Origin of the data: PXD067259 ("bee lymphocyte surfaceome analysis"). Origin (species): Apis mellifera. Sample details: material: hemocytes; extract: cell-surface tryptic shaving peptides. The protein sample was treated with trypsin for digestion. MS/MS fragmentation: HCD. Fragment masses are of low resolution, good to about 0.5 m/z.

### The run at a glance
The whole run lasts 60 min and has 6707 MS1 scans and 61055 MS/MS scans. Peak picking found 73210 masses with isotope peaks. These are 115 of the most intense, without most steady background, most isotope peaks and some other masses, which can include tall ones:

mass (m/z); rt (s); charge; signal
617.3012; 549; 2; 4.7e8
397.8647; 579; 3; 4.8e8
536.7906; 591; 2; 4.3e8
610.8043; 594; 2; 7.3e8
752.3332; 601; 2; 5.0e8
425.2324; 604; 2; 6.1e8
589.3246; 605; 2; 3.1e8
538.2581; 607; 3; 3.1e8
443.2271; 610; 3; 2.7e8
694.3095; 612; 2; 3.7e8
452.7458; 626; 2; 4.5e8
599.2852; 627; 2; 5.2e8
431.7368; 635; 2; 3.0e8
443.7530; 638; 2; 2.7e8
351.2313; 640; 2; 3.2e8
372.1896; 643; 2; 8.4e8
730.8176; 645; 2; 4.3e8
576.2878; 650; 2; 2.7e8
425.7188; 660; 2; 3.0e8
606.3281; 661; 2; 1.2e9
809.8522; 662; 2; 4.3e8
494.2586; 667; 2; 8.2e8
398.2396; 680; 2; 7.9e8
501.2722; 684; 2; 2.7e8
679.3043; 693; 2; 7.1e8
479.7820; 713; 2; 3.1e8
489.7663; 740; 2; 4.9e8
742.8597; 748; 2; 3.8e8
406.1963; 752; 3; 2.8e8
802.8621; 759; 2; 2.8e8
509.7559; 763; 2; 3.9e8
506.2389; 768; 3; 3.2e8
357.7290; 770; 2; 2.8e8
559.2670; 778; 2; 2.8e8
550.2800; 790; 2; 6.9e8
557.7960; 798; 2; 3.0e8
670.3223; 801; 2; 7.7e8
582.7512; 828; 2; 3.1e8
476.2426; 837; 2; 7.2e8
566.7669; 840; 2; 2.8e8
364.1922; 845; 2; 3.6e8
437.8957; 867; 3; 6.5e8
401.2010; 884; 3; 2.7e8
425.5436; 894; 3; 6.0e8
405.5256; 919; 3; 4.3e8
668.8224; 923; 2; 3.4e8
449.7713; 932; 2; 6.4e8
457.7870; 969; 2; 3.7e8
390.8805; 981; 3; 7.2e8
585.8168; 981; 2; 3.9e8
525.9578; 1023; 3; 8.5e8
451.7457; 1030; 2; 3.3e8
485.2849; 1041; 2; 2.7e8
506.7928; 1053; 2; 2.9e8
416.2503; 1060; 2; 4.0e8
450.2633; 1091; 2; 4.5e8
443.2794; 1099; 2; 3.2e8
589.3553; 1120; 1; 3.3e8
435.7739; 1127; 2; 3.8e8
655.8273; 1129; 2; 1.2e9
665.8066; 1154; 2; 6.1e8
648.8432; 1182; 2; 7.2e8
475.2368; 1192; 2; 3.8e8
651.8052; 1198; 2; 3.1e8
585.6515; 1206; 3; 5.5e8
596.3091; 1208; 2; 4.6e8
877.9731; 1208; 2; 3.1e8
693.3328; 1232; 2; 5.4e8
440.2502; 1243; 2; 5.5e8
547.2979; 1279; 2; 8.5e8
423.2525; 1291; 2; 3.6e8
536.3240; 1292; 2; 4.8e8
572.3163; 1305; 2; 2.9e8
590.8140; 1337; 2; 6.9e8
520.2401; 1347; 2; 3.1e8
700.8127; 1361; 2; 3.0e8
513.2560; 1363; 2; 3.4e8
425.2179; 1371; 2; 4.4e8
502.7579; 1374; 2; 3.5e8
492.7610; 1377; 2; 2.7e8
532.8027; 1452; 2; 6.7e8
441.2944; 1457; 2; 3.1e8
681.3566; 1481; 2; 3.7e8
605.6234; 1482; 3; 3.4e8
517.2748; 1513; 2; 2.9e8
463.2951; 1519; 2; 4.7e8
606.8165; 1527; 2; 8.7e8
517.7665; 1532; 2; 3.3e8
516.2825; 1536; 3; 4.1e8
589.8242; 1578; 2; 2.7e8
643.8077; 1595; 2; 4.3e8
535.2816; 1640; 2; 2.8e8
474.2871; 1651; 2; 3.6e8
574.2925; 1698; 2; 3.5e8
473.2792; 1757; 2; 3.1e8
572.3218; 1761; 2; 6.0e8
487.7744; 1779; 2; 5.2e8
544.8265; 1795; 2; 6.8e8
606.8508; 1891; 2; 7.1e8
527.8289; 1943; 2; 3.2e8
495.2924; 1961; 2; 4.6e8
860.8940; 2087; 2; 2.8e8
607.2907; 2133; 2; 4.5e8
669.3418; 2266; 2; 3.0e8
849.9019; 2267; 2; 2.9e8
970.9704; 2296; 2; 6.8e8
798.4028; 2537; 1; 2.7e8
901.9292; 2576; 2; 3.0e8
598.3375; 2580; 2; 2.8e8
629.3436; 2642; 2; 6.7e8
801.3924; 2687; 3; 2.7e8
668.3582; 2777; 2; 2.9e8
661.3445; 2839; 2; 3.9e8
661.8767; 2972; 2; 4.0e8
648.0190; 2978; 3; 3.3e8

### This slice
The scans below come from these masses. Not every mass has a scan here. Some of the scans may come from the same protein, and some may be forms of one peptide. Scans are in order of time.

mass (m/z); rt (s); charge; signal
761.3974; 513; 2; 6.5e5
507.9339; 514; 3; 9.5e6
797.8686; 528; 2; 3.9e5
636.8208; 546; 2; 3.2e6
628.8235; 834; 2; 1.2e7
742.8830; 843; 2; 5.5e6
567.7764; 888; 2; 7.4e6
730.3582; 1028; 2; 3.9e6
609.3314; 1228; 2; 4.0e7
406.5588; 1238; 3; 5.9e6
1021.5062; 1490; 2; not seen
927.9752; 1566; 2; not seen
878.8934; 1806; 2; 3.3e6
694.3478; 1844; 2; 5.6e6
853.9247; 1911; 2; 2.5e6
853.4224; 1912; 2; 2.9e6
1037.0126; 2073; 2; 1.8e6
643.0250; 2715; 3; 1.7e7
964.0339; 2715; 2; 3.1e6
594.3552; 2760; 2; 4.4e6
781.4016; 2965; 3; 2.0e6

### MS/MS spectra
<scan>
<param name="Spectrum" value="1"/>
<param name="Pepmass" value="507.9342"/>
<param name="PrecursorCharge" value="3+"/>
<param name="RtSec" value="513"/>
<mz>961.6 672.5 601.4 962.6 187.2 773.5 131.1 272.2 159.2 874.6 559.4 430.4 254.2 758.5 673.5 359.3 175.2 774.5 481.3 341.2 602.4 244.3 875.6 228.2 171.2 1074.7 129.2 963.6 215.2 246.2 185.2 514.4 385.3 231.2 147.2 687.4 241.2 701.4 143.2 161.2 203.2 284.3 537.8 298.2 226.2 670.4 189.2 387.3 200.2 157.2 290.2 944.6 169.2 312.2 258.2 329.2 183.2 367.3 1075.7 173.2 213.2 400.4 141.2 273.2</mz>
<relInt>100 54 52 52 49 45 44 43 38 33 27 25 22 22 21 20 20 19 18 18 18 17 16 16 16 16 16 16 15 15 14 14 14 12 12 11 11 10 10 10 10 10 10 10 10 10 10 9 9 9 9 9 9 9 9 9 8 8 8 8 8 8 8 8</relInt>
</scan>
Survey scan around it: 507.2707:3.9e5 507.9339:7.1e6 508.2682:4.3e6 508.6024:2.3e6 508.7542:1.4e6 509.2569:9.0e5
Likeliest peptide: ASSTTISTTASNRPK
Posterior probability: 99%
Source protein: Titin (LOC724192, A0A7M7FXL2)
Peaks accounted for: y1-H2O 129.2 | a2 131.1 | b2-H2O 141.2 | y1 147.2 | b2 159.2 | y2-H2O 226.2 | b3-H2O 228.2 | y2 244.3 | b3 246.2 | b4-H2O 329.2 | y10+++ 359.3 | y7++ 387.3 | y3 400.4 | b5-H2O 430.4 | y9++ 481.3 | y4 514.4 | y10++ 537.8 | y5 601.4 | y5 M+1 602.4 | y6 672.5 | y6 M+1 673.5 | y7 773.5 | y7 M+1 774.5 | y8 874.6 | y8 M+1 875.6 | y9-NH3 944.6 | y9 961.6 | y9 M+1 962.6 | y10 1074.7 | y10 M+1 1075.7

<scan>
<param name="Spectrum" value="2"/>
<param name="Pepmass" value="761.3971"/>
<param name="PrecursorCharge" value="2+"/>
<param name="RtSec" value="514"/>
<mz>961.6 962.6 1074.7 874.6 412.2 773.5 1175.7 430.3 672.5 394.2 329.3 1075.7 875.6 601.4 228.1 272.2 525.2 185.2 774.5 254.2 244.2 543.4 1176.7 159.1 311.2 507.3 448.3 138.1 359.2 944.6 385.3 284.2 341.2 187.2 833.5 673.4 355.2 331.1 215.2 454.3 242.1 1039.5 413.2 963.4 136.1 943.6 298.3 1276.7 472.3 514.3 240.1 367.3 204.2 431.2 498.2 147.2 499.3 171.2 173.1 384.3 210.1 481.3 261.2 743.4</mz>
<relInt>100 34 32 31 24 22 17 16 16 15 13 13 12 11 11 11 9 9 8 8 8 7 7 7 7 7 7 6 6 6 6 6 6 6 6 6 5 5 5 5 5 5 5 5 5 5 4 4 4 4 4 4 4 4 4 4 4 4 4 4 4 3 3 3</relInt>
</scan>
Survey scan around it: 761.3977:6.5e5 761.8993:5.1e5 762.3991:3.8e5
The same neutral mass as scan 1, at another charge and at about the same time. Shared peaks include that scan's y2, y4, y5, y6, y7, y8, y9 and y10.
Likeliest peptide: ASSTTISTTASNRPK
Posterior probability: 99%
Source protein: Titin (LOC724192, A0A7M7FXL2)
Peaks accounted for: y1 147.2 | b2 159.1 | b3-H2O 228.1 | y2 244.2 | b4-H2O 329.3 | b5-H2O 430.3 | b5 448.3 | y4 514.3 | b6-H2O 543.4 | y5 601.4 | y6 672.5 | y6 M+1 673.4 | y7 773.5 | y7 M+1 774.5 | y8 874.6 | y8 M+1 875.6 | y9-H2O 943.6 | y9-NH3 944.6 | y9 961.6 | y9 M+1 962.6 | y10 1074.7 | y10 M+1 1075.7 | y11 1175.7 | y11 M+1 1176.7 | y12 1276.7

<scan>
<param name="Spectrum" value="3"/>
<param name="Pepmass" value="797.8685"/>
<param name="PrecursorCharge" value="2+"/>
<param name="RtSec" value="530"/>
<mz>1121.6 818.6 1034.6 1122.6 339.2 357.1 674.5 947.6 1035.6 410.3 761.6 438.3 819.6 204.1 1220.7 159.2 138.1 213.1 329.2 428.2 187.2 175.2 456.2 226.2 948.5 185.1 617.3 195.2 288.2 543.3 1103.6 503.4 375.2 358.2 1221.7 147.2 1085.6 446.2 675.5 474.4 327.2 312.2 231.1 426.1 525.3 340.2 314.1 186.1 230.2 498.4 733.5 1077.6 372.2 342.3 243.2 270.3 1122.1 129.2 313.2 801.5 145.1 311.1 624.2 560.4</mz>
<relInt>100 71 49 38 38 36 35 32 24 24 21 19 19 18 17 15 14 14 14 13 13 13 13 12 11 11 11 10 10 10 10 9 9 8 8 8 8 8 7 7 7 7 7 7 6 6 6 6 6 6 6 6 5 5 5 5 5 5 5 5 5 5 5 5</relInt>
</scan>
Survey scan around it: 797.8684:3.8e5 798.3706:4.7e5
Likeliest peptide: ETGSVSSEGSGGGGGTLR
Posterior probability: 99%
Source protein: Septin-7 isoform X1 (725834, A0A7M7L3X1)
Peaks accounted for: y1 175.2 | b2-H2O 213.1 | b2 231.1 | b3 288.2 | b4-H2O 357.1 | b4-H2O M+1 358.2 | b4 375.2 | b5-H2O 456.2 | y5 503.4 | b6-H2O 543.3 | y6 560.4 | y7 617.3 | y8 674.5 | y8 M+1 675.5 | y17++ 733.5 | y9 761.6 | y10-NH3 801.5 | y10 818.6 | y10 M+1 819.6 | y11 947.6 | y11 M+1 948.5 | y12 1034.6 | y13-H2O 1103.6 | y13 1121.6 | y14 1220.7 | y14 M+1 1221.7

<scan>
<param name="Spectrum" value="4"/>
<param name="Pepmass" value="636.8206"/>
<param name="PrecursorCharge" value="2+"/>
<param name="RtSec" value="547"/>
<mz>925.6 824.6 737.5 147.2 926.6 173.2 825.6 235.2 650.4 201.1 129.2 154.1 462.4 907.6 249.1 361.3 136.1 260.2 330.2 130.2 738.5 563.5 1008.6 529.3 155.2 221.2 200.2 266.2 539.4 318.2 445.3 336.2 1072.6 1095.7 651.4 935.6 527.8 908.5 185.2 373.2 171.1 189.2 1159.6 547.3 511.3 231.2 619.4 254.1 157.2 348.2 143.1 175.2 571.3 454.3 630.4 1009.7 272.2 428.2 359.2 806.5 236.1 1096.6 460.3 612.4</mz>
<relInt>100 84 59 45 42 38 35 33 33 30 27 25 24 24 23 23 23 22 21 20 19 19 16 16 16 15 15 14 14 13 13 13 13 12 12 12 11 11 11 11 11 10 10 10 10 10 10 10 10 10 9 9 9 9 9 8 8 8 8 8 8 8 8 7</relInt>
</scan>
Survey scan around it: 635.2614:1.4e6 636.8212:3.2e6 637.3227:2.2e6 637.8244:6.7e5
Likeliest peptide: LSM[+15.9949]TSSSTTTIK
Posterior probability: 99%
Source protein: Titin (LOC724192, A0A7M7FXL2)
Peaks accounted for: y1-H2O 129.2 | y1 147.2 | a2 173.2 | b2 201.1 | y2 260.2 | b3-H2O 330.2 | b3 348.2 | y3 361.3 | y4-NH3 445.3 | y4 462.4 | y5 563.5 | y6 650.4 | y6 M+1 651.4 | y7 737.5 | y7 M+1 738.5 | y8-H2O 806.5 | y8 824.6 | y8 M+1 825.6 | y9 925.6 | y9 M+1 926.6 | y10 1072.6 | y11 1159.6

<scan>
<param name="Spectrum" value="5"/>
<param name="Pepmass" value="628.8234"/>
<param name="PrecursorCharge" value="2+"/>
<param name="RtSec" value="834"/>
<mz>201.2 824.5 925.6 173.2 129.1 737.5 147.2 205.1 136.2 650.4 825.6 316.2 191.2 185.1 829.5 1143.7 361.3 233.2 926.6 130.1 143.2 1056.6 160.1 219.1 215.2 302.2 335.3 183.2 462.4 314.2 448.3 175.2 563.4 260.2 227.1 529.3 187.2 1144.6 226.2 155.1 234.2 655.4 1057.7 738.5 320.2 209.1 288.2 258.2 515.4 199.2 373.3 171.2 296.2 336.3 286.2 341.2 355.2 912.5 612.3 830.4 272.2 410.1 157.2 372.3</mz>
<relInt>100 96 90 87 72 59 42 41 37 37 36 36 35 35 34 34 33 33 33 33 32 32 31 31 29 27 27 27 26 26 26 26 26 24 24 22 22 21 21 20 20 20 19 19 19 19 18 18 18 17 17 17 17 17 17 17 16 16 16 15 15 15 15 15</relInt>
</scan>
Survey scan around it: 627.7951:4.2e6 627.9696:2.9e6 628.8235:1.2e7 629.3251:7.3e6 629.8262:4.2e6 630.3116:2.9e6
Relative to scan 4, the neutral mass is about 15.99 Da lighter. Recurring here: that scan's y2, y3, y4, y5, y6, y7, y8 and y9. Moved by the same mass: that scan's y10 to 1056.6, y11 to 1143.7.
Likeliest peptide: LSMTSSSTTTIK
Posterior probability: 99%
Source protein: Titin (LOC724192, A0A7M7FXL2)
Peaks accounted for: y1-H2O 129.1 | y1 147.2 | a2 173.2 | b2-H2O 183.2 | b2 201.2 | y2 260.2 | b3-H2O 314.2 | y3 361.3 | y4 462.4 | y5 563.4 | y6 650.4 | y7 737.5 | y7 M+1 738.5 | y8 824.5 | y8 M+1 825.6 | y9 925.6 | y9 M+1 926.6 | y10 1056.6 | y10 M+1 1057.7 | y11 1143.7 | y11 M+1 1144.6

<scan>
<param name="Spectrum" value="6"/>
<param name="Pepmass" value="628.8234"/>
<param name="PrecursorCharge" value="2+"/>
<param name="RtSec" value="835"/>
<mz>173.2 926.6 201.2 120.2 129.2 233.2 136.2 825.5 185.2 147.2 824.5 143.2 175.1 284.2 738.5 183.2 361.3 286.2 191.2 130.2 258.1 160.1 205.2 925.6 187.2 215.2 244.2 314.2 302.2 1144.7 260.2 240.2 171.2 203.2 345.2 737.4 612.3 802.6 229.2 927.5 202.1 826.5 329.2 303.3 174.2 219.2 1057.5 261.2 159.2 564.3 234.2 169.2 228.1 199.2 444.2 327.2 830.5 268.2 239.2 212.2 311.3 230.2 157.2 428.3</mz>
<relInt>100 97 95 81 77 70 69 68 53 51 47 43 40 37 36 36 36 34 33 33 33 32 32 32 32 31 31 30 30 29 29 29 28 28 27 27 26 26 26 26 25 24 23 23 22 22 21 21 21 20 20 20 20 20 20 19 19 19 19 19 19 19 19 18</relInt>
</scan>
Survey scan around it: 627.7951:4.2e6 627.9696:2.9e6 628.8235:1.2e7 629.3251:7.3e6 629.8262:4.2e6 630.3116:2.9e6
The same precursor as scan 5 and at about the same time. Recurring here: that scan's b2, y1, y2, y3, y7, y8 and y9.
Likeliest peptide: LSMTSSSTTTIK
Posterior probability: 99%
Source protein: Titin (LOC724192, A0A7M7FXL2)
Peaks accounted for: y1-H2O 129.2 | y1 147.2 | a2 173.2 | b2-H2O 183.2 | b2 201.2 | y2 260.2 | b3-H2O 314.2 | y3 361.3 | y7 737.4 | y8 824.5 | y9 925.6

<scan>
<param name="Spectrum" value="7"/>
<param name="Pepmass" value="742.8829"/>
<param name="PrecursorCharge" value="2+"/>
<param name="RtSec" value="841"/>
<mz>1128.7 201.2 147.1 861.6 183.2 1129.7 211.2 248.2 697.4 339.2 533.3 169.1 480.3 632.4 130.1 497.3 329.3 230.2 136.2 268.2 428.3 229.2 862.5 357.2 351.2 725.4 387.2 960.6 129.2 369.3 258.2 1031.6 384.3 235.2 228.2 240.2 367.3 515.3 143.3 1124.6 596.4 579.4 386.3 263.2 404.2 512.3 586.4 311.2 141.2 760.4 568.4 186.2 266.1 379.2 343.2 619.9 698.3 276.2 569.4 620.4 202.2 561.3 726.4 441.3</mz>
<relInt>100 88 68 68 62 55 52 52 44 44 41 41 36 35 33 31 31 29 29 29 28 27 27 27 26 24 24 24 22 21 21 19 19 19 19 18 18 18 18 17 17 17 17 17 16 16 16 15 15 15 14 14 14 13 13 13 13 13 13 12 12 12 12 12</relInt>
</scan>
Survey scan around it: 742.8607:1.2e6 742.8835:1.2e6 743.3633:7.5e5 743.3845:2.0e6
Likeliest peptide: EVQPAVTQVEQEK
Posterior probability: 99%
Source protein: Cytoplasmic dynein 1 intermediate chain isoform X1 (413409, A0A7M7GQQ3)
Peaks accounted for: y1-H2O 129.2 | y1-NH3 130.1 | y1 147.1 | a2 201.2 | b2-H2O 211.2 | b2 229.2 | y2-H2O 258.2 | y2 276.2 | a3 329.3 | b3-H2O 339.2 | b3 357.2 | y3-NH3 387.2 | y3 404.2 | a5 497.3 | y4-H2O 515.3 | y4 533.3 | a6 596.4 | y5 632.4 | b7 725.4 | b7 M+1 726.4 | y6 760.4 | y7 861.6 | y7 M+1 862.5 | y8 960.6 | y9 1031.6 | y10 1128.7 | y10 M+1 1129.7

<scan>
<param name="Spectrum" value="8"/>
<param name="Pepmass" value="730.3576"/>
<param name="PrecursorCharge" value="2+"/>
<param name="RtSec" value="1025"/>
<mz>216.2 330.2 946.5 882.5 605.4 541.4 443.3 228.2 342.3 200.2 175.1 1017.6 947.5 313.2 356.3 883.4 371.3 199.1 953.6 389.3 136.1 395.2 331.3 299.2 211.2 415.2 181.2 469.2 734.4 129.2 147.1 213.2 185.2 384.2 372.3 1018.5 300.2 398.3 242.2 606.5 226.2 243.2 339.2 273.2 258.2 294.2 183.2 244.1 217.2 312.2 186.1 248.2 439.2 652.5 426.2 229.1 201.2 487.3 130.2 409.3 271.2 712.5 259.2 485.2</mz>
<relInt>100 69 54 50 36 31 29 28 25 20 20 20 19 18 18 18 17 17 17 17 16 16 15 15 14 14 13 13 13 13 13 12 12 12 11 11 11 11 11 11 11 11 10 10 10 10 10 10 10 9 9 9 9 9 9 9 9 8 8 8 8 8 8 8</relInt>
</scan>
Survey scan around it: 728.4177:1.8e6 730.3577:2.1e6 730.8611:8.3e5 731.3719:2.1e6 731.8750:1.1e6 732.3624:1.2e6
Likeliest peptide: SQNLAPDEPLM[+15.9949]TK
Posterior probability: 99%
Source protein: Uncharacterized protein LOC725712 (725712, A0A7M7GZT5)
Peaks accounted for: y1 147.1 | b2-NH3 199.1 | b2 216.2 | y2 248.2 | b3-H2O 312.2 | b3-NH3 313.2 | b3 330.2 | y3 395.2 | a4 415.2 | b4-NH3 426.2 | b4 443.3 | y5 605.4 | y5 M+1 606.5 | y6 734.4 | y8 946.5 | y8 M+1 947.5 | y9 1017.6 | y9 M+1 1018.5

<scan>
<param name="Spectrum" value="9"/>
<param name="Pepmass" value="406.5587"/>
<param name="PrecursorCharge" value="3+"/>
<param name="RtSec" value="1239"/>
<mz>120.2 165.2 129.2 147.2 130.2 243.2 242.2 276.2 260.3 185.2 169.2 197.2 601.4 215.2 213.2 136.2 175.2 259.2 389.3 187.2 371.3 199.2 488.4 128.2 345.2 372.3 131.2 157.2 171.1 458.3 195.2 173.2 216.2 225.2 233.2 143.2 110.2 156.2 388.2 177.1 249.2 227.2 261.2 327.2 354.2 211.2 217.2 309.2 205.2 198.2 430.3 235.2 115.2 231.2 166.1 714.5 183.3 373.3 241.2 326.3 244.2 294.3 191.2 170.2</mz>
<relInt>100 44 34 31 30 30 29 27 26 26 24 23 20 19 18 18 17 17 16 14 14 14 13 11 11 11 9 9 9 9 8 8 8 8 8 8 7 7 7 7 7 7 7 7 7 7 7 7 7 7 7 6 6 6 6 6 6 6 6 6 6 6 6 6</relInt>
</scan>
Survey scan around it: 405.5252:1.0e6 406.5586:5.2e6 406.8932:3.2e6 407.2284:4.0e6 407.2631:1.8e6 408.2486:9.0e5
Likeliest peptide: KSEIEELEIK
Posterior probability: 99%
Source protein: Titin (LOC724192, A0A7M7FXL2)
Peaks accounted for: y1-H2O 129.2 | y1 147.2 | b3++ 173.2 | y3++ 195.2 | y2-H2O 242.2 | y2-NH3 243.2 | y2 260.3 | b5++ 294.3 | b3-H2O 327.2 | b3 345.2 | y3-H2O 371.3 | y3 389.3 | b4 458.3

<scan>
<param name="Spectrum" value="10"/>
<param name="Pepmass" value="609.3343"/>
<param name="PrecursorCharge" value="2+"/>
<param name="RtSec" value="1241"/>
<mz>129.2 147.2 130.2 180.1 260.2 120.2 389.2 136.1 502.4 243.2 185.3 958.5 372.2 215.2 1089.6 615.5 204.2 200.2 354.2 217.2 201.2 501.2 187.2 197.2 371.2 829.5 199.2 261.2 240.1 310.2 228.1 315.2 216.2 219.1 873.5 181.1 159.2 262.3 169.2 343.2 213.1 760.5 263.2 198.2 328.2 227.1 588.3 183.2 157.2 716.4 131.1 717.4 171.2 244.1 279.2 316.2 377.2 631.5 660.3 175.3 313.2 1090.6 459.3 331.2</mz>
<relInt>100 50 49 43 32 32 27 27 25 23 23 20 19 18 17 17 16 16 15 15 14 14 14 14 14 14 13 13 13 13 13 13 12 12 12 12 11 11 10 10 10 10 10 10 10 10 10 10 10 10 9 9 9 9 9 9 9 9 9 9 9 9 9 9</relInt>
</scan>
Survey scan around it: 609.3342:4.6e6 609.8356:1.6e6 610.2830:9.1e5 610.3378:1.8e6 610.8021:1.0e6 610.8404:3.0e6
The same neutral mass as scan 9, at another charge and at about the same time. Recurring here: that scan's y1, y2 and y3.
Likeliest peptide: KSEIEELEIK
Posterior probability: 99%
Source protein: Titin (LOC724192, A0A7M7FXL2)
Peaks accounted for: y1-H2O 129.2 | y1 147.2 | b2-NH3 199.2 | b2 216.2 | y2-NH3 243.2 | y2 260.2 | b3-NH3 328.2 | y3-H2O 371.2 | y3 389.2 | y4 502.4 | y5 631.5 | b6 716.4 | y6 760.5 | b7 829.5 | y7 873.5 | b8 958.5 | y9 1089.6 | y9 M+1 1090.6

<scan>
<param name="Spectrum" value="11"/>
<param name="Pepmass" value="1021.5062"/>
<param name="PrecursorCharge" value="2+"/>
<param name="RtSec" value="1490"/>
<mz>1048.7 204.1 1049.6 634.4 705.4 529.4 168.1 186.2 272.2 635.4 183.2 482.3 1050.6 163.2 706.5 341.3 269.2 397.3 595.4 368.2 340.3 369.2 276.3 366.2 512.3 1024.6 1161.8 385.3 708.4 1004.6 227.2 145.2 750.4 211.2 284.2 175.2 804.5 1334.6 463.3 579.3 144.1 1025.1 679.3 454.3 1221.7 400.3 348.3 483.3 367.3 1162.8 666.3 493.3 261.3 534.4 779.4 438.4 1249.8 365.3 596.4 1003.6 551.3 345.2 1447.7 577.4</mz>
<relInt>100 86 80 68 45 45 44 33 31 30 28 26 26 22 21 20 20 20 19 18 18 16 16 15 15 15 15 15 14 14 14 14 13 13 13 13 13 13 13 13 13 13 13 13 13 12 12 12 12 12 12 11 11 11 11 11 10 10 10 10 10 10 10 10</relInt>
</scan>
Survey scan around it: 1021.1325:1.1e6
Likeliest peptide: LPPSTVILNQNDASEDSNK
Posterior probability: 90%
Source protein: Septin-7 isoform X1 (725834, A0A7M7L3X1)
Peaks accounted for: a2 183.2 | b2 211.2 | y2 261.3 | y3 348.3 | y4 463.3 | b6-H2O 577.4 | b6 595.4 | y6 679.3 | b7 708.4 | y7 750.4 | y11 1221.7 | y12 1334.6 | y13 1447.7

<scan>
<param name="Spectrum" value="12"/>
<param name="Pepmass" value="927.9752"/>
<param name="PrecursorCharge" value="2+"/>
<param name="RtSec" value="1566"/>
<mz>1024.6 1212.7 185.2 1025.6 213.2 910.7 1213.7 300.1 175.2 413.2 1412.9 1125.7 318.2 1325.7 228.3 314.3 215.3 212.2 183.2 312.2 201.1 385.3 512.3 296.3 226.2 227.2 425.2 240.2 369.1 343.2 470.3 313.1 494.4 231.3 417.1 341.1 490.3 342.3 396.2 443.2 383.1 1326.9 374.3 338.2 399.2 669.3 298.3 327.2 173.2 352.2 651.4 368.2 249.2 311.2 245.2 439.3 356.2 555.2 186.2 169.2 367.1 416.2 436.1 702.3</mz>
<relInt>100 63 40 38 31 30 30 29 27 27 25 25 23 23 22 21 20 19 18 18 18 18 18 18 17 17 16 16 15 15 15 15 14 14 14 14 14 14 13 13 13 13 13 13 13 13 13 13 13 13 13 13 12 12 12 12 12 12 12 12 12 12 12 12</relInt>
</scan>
Likeliest peptide: IVTESLSTPSSSTNIYR
Posterior probability: 99%
Source protein: UBX domain-containing protein 1 (552336, A0A7M7RBP7)
Peaks accounted for: y1 175.2 | a2 185.2 | b2 213.2 | b3-H2O 296.3 | b3 314.3 | y2 338.2 | b4 443.2 | b5-H2O 512.3 | b9-H2O 910.7 | y9 1024.6 | y9 M+1 1025.6 | y10 1125.7 | y11 1212.7 | y11 M+1 1213.7 | y12 1325.7 | y12 M+1 1326.9 | y13 1412.9

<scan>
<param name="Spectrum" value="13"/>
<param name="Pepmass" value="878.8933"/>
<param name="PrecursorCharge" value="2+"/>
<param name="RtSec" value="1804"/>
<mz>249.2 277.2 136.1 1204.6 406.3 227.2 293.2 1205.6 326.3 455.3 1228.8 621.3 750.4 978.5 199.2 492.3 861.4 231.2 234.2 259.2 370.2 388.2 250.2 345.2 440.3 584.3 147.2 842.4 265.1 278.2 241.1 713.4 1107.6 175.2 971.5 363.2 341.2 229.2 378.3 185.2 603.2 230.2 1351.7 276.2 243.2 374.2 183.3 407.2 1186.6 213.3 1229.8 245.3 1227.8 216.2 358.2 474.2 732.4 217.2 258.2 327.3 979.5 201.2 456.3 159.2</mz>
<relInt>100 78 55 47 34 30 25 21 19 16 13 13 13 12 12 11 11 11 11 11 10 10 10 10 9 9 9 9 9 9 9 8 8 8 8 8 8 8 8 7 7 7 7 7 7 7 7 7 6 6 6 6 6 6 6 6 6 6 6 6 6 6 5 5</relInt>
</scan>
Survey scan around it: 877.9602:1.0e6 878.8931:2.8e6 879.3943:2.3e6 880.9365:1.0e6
Likeliest peptide: IYEFPEVEEEEESK
Posterior probability: 99%
Source protein: Septin-7 isoform X1 (725834, A0A7M7L3X1)
Peaks accounted for: imm(Y) 136.1 | y1 147.2 | y2-H2O 216.2 | y2 234.2 | a2 249.2 | b2-H2O 259.2 | b2 277.2 | y3-H2O 345.2 | y3 363.2 | a3 378.3 | b3-H2O 388.2 | b3 406.3 | b3 M+1 407.2 | y7++ 440.3 | y4-H2O 474.2 | y4 492.3 | y5 621.3 | y6-H2O 732.4 | y6 750.4 | y7-H2O 861.4 | y8 978.5 | y8 M+1 979.5 | y9 1107.6 | y10-H2O 1186.6 | y10 1204.6 | y10 M+1 1205.6 | y11 1351.7

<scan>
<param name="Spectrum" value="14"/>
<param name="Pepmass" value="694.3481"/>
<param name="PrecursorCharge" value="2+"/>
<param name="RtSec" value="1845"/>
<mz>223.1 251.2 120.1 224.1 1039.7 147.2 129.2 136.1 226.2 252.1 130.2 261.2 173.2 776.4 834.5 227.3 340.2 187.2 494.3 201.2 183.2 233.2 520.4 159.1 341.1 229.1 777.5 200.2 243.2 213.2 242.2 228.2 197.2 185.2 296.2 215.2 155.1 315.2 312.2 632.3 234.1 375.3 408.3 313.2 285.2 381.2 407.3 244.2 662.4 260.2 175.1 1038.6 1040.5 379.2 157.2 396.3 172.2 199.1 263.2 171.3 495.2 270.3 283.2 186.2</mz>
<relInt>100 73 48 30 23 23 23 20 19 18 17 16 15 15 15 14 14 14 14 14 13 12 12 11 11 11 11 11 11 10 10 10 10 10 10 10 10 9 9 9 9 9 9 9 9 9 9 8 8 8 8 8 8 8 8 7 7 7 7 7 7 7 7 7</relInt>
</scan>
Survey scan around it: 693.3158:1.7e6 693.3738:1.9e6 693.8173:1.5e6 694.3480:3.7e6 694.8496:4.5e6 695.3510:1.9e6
Likeliest peptide: no peptide assigned

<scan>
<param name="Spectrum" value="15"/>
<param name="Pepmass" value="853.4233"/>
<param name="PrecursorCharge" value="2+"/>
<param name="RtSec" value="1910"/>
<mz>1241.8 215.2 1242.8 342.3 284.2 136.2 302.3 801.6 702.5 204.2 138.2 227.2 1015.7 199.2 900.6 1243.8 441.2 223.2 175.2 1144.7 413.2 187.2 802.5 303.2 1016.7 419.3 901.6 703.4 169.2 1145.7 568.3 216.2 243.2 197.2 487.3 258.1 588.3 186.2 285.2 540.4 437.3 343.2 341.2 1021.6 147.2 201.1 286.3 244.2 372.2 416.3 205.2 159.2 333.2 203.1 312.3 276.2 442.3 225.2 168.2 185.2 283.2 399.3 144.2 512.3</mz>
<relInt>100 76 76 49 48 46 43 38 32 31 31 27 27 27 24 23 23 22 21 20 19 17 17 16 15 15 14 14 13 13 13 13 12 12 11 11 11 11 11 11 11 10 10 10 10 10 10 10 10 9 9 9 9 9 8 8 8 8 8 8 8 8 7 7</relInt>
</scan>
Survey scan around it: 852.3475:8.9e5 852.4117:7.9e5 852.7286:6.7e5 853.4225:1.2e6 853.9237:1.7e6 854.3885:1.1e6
Likeliest peptide: VDSYPEDVVNTAIQR
Posterior probability: 99%
Source protein: Uncharacterized protein LOC100577844 isoform X1 (100577844, A0A7M7G9Y8)
Peaks accounted for: imm(Y) 136.2 | y1 175.2 | a2 187.2 | b2-H2O 197.2 | b2 215.2 | b3-H2O 284.2 | b3 302.3 | y2 303.2 | y3-NH3 399.3 | y3 416.3 | a4 437.3 | y4 487.3 | y5 588.3 | y6 702.5 | y6 M+1 703.4 | y7 801.6 | y7 M+1 802.5 | y8 900.6 | y8 M+1 901.6 | y9 1015.7 | y9 M+1 1016.7 | y10 1144.7 | y10 M+1 1145.7 | y11 1241.8 | y11 M+1 1242.8

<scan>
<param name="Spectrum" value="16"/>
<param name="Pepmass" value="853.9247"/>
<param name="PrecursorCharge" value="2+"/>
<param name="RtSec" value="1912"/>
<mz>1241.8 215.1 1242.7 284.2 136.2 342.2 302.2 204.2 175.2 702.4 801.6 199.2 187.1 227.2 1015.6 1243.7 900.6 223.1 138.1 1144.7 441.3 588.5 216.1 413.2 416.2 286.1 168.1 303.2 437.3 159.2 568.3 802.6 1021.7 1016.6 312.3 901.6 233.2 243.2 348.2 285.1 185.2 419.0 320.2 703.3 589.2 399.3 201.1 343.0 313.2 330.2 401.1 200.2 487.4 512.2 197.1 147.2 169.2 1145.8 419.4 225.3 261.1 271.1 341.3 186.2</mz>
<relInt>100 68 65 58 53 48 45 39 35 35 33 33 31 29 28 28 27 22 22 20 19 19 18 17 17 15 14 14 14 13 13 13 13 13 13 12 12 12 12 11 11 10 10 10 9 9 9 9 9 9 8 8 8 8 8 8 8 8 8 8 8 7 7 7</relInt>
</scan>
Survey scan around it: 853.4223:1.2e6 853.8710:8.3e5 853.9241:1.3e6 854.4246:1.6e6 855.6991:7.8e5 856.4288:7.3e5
Likeliest peptide: VDSYPEDVVNTAIQR as its M+1 isotope
Posterior probability: 99%
Source protein: Uncharacterized protein LOC100577844 isoform X1 (100577844, A0A7M7G9Y8)
Peaks accounted for: imm(Y) 136.2 | y1 175.2 | a2 187.1 | b2-H2O 197.1 | b2 215.1 | b3-H2O 284.2 | b3 302.2 | y2 303.2 | y3-NH3 399.3 | y3 416.2 | a4 437.3 | y4 487.4 | y5 588.5 | y6 702.4 | y6 M+1 703.3 | y7 801.6 | y7 M+1 802.6 | y8 900.6 | y8 M+1 901.6 | y9 1015.6 | y9 M+1 1016.6 | y10 1144.7 | y10 M+1 1145.8 | y11 1241.8 | y11 M+1 1242.7

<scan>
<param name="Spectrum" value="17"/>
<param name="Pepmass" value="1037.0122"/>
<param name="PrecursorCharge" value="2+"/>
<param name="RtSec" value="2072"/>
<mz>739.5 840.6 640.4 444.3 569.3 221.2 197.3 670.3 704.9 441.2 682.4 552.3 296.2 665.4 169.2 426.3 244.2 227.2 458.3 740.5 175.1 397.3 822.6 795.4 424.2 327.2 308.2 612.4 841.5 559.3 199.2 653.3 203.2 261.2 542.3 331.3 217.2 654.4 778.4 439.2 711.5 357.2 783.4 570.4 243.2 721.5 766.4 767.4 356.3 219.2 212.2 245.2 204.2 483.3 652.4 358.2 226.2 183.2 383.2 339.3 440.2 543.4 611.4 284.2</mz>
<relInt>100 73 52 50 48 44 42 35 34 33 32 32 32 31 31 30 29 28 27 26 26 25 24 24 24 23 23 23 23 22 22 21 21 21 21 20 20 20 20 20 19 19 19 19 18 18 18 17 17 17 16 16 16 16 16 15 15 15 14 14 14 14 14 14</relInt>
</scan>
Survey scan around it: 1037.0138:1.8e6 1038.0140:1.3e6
Likeliest peptide: KDLSPVVTPNDNQLIMSSD
Posterior probability: 99%
Source protein: Titin (LOC724192, A0A7M7FXL2)
Peaks accounted for: y2-H2O 203.2 | y2 221.2 | b2-H2O 226.2 | b2-NH3 227.2 | b2 244.2 | y3 308.2 | b3-H2O 339.3 | b3 357.2 | b4-H2O 426.3 | y4 439.2 | b4 444.3 | y5 552.3 | a6 612.4 | b6 640.4 | y6 665.4 | b13++ 704.9 | a7 711.5 | b7-H2O 721.5 | b7 739.5 | b7 M+1 740.5 | b8-H2O 822.6 | b8 840.6 | b8 M+1 841.5

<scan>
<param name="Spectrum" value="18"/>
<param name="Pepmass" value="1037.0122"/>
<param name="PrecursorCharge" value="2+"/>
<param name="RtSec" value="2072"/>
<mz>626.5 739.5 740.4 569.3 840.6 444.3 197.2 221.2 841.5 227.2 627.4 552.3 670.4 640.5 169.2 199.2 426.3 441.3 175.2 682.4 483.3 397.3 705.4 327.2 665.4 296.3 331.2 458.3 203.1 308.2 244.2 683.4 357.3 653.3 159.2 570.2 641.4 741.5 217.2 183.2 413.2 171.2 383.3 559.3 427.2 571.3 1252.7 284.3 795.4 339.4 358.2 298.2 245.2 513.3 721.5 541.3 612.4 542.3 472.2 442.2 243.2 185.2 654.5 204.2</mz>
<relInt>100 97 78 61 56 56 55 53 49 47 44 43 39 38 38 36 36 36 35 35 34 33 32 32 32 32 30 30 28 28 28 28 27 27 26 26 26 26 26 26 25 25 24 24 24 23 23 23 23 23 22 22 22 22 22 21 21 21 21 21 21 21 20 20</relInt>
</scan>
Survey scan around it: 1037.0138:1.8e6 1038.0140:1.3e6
Same precursor as scan 17 and at about the same time. Shared peaks include scan 17's b4, b6, b7, b8, y2, y3, y5 and y6.
Likeliest peptide: KDLSPVVTPNDNQLIMSSD
Posterior probability: 99%
Source protein: Titin (LOC724192, A0A7M7FXL2)
Peaks accounted for: y2-H2O 203.1 | y2 221.2 | b2-NH3 227.2 | b2 244.2 | y3 308.2 | b3-H2O 339.4 | b3 357.3 | b4-H2O 426.3 | b4 444.3 | a5 513.3 | b5 541.3 | y5 552.3 | a6 612.4 | b6 640.5 | y6 665.4 | b7-H2O 721.5 | b7 739.5 | b8 840.6 | a12 1252.7

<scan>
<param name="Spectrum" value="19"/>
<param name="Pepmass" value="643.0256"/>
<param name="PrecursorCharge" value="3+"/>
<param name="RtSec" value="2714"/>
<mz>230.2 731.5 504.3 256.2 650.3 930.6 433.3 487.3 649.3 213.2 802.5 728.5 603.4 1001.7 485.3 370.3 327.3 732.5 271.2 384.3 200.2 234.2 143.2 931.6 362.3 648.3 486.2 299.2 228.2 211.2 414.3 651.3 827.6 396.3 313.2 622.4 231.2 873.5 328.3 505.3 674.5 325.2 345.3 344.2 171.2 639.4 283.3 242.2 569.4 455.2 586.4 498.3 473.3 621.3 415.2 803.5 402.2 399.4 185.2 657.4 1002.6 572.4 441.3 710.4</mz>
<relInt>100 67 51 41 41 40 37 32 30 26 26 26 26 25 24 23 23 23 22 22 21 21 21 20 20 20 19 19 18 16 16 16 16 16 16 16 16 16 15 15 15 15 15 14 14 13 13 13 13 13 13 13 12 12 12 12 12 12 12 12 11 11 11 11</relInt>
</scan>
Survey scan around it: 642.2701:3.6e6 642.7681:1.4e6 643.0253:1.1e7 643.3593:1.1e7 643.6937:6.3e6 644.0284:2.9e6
Likeliest peptide: AAIASATAAVVAGAAGAVAAQSK
Posterior probability: 99%
Source protein: Titin (LOC724192, A0A7M7FXL2)
Peaks accounted for: b2 143.2 | a3 228.2 | y2 234.2 | b3 256.2 | a4 299.2 | b4 327.3 | y3-H2O 344.2 | y3-NH3 345.3 | y3 362.3 | b5-H2O 396.3 | b5 414.3 | y4 433.3 | b6 485.3 | y5 504.3 | y5 M+1 505.3 | b7 586.4 | y6 603.4 | b8-H2O 639.4 | b8 657.4 | y7 674.5 | b9-H2O 710.4 | b9 728.5 | y8 731.5 | y8 M+1 732.5 | y9 802.5 | y9 M+1 803.5 | b10 827.6 | y10 873.5 | y11 930.6 | y11 M+1 931.6 | y12 1001.7 | y12 M+1 1002.6

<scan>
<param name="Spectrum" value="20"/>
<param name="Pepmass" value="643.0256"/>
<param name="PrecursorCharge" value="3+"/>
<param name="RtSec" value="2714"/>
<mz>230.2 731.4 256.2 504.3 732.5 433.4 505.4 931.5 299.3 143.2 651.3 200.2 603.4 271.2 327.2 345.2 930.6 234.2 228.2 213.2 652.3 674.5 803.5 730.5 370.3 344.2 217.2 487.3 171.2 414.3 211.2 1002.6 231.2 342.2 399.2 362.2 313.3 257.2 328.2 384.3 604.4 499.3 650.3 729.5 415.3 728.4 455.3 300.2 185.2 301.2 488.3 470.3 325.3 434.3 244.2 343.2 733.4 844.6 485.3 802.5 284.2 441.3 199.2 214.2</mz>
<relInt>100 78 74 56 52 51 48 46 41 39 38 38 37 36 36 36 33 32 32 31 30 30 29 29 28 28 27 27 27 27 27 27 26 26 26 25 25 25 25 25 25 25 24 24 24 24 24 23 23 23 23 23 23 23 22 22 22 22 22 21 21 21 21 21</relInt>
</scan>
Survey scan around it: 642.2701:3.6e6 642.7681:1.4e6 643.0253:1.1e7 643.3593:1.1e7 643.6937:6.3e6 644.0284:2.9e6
The same precursor as scan 19 and at about the same time. Shared peaks include that scan's y3, y4, y5, y6, y7, y8, y9 and y11.
Likeliest peptide: AAIASATAAVVAGAAGAVAAQSK
Posterior probability: 99%
Source protein: Titin (LOC724192, A0A7M7FXL2)
Peaks accounted for: b2 143.2 | y2-NH3 or y4++ 217.2 | a3 228.2 | y2 234.2 | b3 256.2 | b4 327.2 | y3-H2O 344.2 | y3-NH3 345.2 | y3 362.2 | b5 414.3 | y4 433.4 | b6 485.3 | y5-NH3 487.3 | b12++ 499.3 | y5 504.3 | y6 603.4 | y7 674.5 | b9 728.4 | y8 731.4 | y9 802.5 | y11 930.6

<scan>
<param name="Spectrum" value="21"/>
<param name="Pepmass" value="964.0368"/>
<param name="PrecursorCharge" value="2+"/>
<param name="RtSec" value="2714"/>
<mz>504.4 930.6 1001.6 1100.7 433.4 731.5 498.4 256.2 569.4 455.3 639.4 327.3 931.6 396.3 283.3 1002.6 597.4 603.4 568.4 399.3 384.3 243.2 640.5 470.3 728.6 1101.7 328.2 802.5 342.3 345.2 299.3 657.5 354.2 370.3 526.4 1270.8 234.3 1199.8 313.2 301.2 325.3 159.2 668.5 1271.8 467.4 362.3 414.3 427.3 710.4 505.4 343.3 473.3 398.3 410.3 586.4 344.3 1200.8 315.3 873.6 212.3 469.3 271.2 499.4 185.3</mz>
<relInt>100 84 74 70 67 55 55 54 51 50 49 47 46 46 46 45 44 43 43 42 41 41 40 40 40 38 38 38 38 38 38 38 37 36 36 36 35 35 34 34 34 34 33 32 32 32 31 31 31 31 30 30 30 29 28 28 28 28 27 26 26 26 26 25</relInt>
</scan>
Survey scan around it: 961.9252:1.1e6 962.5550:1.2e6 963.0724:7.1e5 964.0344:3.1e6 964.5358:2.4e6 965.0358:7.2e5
Same neutral mass as scan 19, in a different charge state and at about the same time. Shared peaks include scan 19's y4, y5, y6, y8, y9, y10, y11 and y12.
Likeliest peptide: AAIASATAAVVAGAAGAVAAQSK
Posterior probability: 99%
Source protein: Titin (LOC724192, A0A7M7FXL2)
Peaks accounted for: y2 234.3 | b3 256.2 | b4 327.3 | y3 362.3 | b5-H2O 396.3 | b5 414.3 | y4 433.4 | b6-H2O 467.4 | y5 504.4 | y5 M+1 505.4 | b7-H2O 568.4 | b7 586.4 | y6 603.4 | b8-H2O 639.4 | b8 657.5 | b9 728.6 | y8 731.5 | y9 802.5 | y10 873.6 | y11 930.6 | y11 M+1 931.6 | y12 1001.6 | y12 M+1 1002.6 | y13 1100.7 | y13 M+1 1101.7 | y14 1199.8 | y14 M+1 1200.8 | y15 1270.8 | y15 M+1 1271.8

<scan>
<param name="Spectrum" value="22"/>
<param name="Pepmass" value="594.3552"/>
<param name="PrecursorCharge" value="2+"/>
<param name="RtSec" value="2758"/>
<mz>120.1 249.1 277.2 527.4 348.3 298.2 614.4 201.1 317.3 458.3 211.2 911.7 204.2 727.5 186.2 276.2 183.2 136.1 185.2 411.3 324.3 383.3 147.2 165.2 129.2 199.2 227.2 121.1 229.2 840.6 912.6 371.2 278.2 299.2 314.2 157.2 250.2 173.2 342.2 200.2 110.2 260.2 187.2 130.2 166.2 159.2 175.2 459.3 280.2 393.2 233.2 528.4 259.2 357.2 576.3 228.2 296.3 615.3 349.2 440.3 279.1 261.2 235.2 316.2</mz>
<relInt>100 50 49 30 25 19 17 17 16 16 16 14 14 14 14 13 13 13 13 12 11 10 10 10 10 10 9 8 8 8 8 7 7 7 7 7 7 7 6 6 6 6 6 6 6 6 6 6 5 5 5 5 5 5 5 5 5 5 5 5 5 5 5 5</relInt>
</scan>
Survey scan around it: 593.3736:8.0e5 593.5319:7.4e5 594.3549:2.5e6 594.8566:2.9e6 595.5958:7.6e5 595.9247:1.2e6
Likeliest peptide: FEALLSPLIGK
Posterior probability: 99%
Source protein: Uncharacterized protein LOC725712 (725712, A0A7M7GZT5)
Peaks accounted for: y1-H2O 129.2 | y1 147.2 | y2-H2O 186.2 | y2 204.2 | a2 249.1 | b2-H2O 259.2 | b2 277.2 | y3 317.3 | b3 348.3 | y5 527.4 | y5 M+1 528.4 | y6 614.4 | y6 M+1 615.3 | y7 727.5 | y8 840.6 | y9 911.7 | y9 M+1 912.6

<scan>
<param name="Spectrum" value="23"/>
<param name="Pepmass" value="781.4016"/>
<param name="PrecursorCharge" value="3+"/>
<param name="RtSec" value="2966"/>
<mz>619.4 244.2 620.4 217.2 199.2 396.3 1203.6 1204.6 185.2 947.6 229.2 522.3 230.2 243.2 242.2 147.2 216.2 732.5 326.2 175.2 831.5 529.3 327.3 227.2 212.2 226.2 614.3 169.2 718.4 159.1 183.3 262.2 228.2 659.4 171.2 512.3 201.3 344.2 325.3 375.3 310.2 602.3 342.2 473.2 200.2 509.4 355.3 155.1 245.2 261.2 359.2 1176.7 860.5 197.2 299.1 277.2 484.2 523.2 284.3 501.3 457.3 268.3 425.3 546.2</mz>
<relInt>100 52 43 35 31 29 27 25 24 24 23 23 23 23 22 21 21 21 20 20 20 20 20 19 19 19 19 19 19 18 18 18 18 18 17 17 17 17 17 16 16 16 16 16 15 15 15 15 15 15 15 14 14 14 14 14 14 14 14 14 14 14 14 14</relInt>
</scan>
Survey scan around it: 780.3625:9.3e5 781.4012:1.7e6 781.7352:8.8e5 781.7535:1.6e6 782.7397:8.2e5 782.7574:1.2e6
Likeliest peptide: ILQNGVSENVEINTIIDDMPK
Posterior probability: 90%
Source protein: Titin (LOC724192, A0A7M7FXL2)
Peaks accounted for: y1 147.2 | a2 199.2 | y2-H2O 226.2 | b2 227.2 | y2 244.2 | b3 355.3 | y3 375.3 | b5-NH3 509.4 | y6 718.4 | y7 831.5

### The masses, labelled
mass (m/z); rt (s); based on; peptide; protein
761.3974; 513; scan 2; ASSTTISTTASNRPK; Titin (A0A7M7FXL2)
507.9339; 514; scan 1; ASSTTISTTASNRPK; Titin (A0A7M7FXL2)
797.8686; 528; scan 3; ETGSVSSEGSGGGGGTLR; Septin-7 isoform X1 (A0A7M7L3X1)
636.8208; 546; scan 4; LSM[+15.9949]TSSSTTTIK; Titin (A0A7M7FXL2)
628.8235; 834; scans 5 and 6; LSMTSSSTTTIK; Titin (A0A7M7FXL2)
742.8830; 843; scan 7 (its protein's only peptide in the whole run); EVQPAVTQVEQEK; Cytoplasmic dynein 1 intermediate chain isoform X1 (A0A7M7GQQ3) (rests on one peptide)
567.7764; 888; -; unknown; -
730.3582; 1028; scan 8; SQNLAPDEPLM[+15.9949]TK; Uncharacterized protein LOC725712 (A0A7M7GZT5)
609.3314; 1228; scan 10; KSEIEELEIK; Titin (A0A7M7FXL2)
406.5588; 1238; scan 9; KSEIEELEIK; Titin (A0A7M7FXL2)
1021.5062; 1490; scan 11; LPPSTVILNQNDASEDSNK; Septin-7 isoform X1 (A0A7M7L3X1)
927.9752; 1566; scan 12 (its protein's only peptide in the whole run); IVTESLSTPSSSTNIYR; UBX domain-containing protein 1 (A0A7M7RBP7) (rests on one peptide)
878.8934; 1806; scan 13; IYEFPEVEEEEESK; Septin-7 isoform X1 (A0A7M7L3X1)
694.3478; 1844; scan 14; unknown; -
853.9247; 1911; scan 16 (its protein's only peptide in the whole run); VDSYPEDVVNTAIQR as its M+1 isotope; Uncharacterized protein LOC100577844 isoform X1 (A0A7M7G9Y8) (rests on one peptide)
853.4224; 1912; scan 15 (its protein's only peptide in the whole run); VDSYPEDVVNTAIQR; Uncharacterized protein LOC100577844 isoform X1 (A0A7M7G9Y8) (rests on one peptide)
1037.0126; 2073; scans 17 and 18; KDLSPVVTPNDNQLIMSSD; Titin (A0A7M7FXL2)
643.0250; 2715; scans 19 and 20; AAIASATAAVVAGAAGAVAAQSK; Titin (A0A7M7FXL2)
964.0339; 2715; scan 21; AAIASATAAVVAGAAGAVAAQSK; Titin (A0A7M7FXL2)
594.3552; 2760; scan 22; FEALLSPLIGK; Uncharacterized protein LOC725712 (A0A7M7GZT5)
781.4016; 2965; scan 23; ILQNGVSENVEINTIIDDMPK; Titin (A0A7M7FXL2)

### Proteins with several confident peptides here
- Scans 1, 2, 4, 5, 6, 9, 10, 17, 18, 19, 20, 21 and 23: 6 peptides of Titin (LOC724192, A0A7M7FXL2). These scans cover residues 1535-1544, 1629-1651, 1836-1850, 1899-1910 and 1950-1989 of its 1989 residues.
- Scans 3, 11 and 13: 3 peptides of Septin-7 isoform X1 (725834, A0A7M7L3X1). These scans cover residues 197-215, 439-452 and 660-677 of its 712 residues.
- Scans 8 and 22: 2 peptides of Uncharacterized protein LOC725712 (725712, A0A7M7GZT5). These scans cover residues 43-55 and 76-86 of its 161 residues.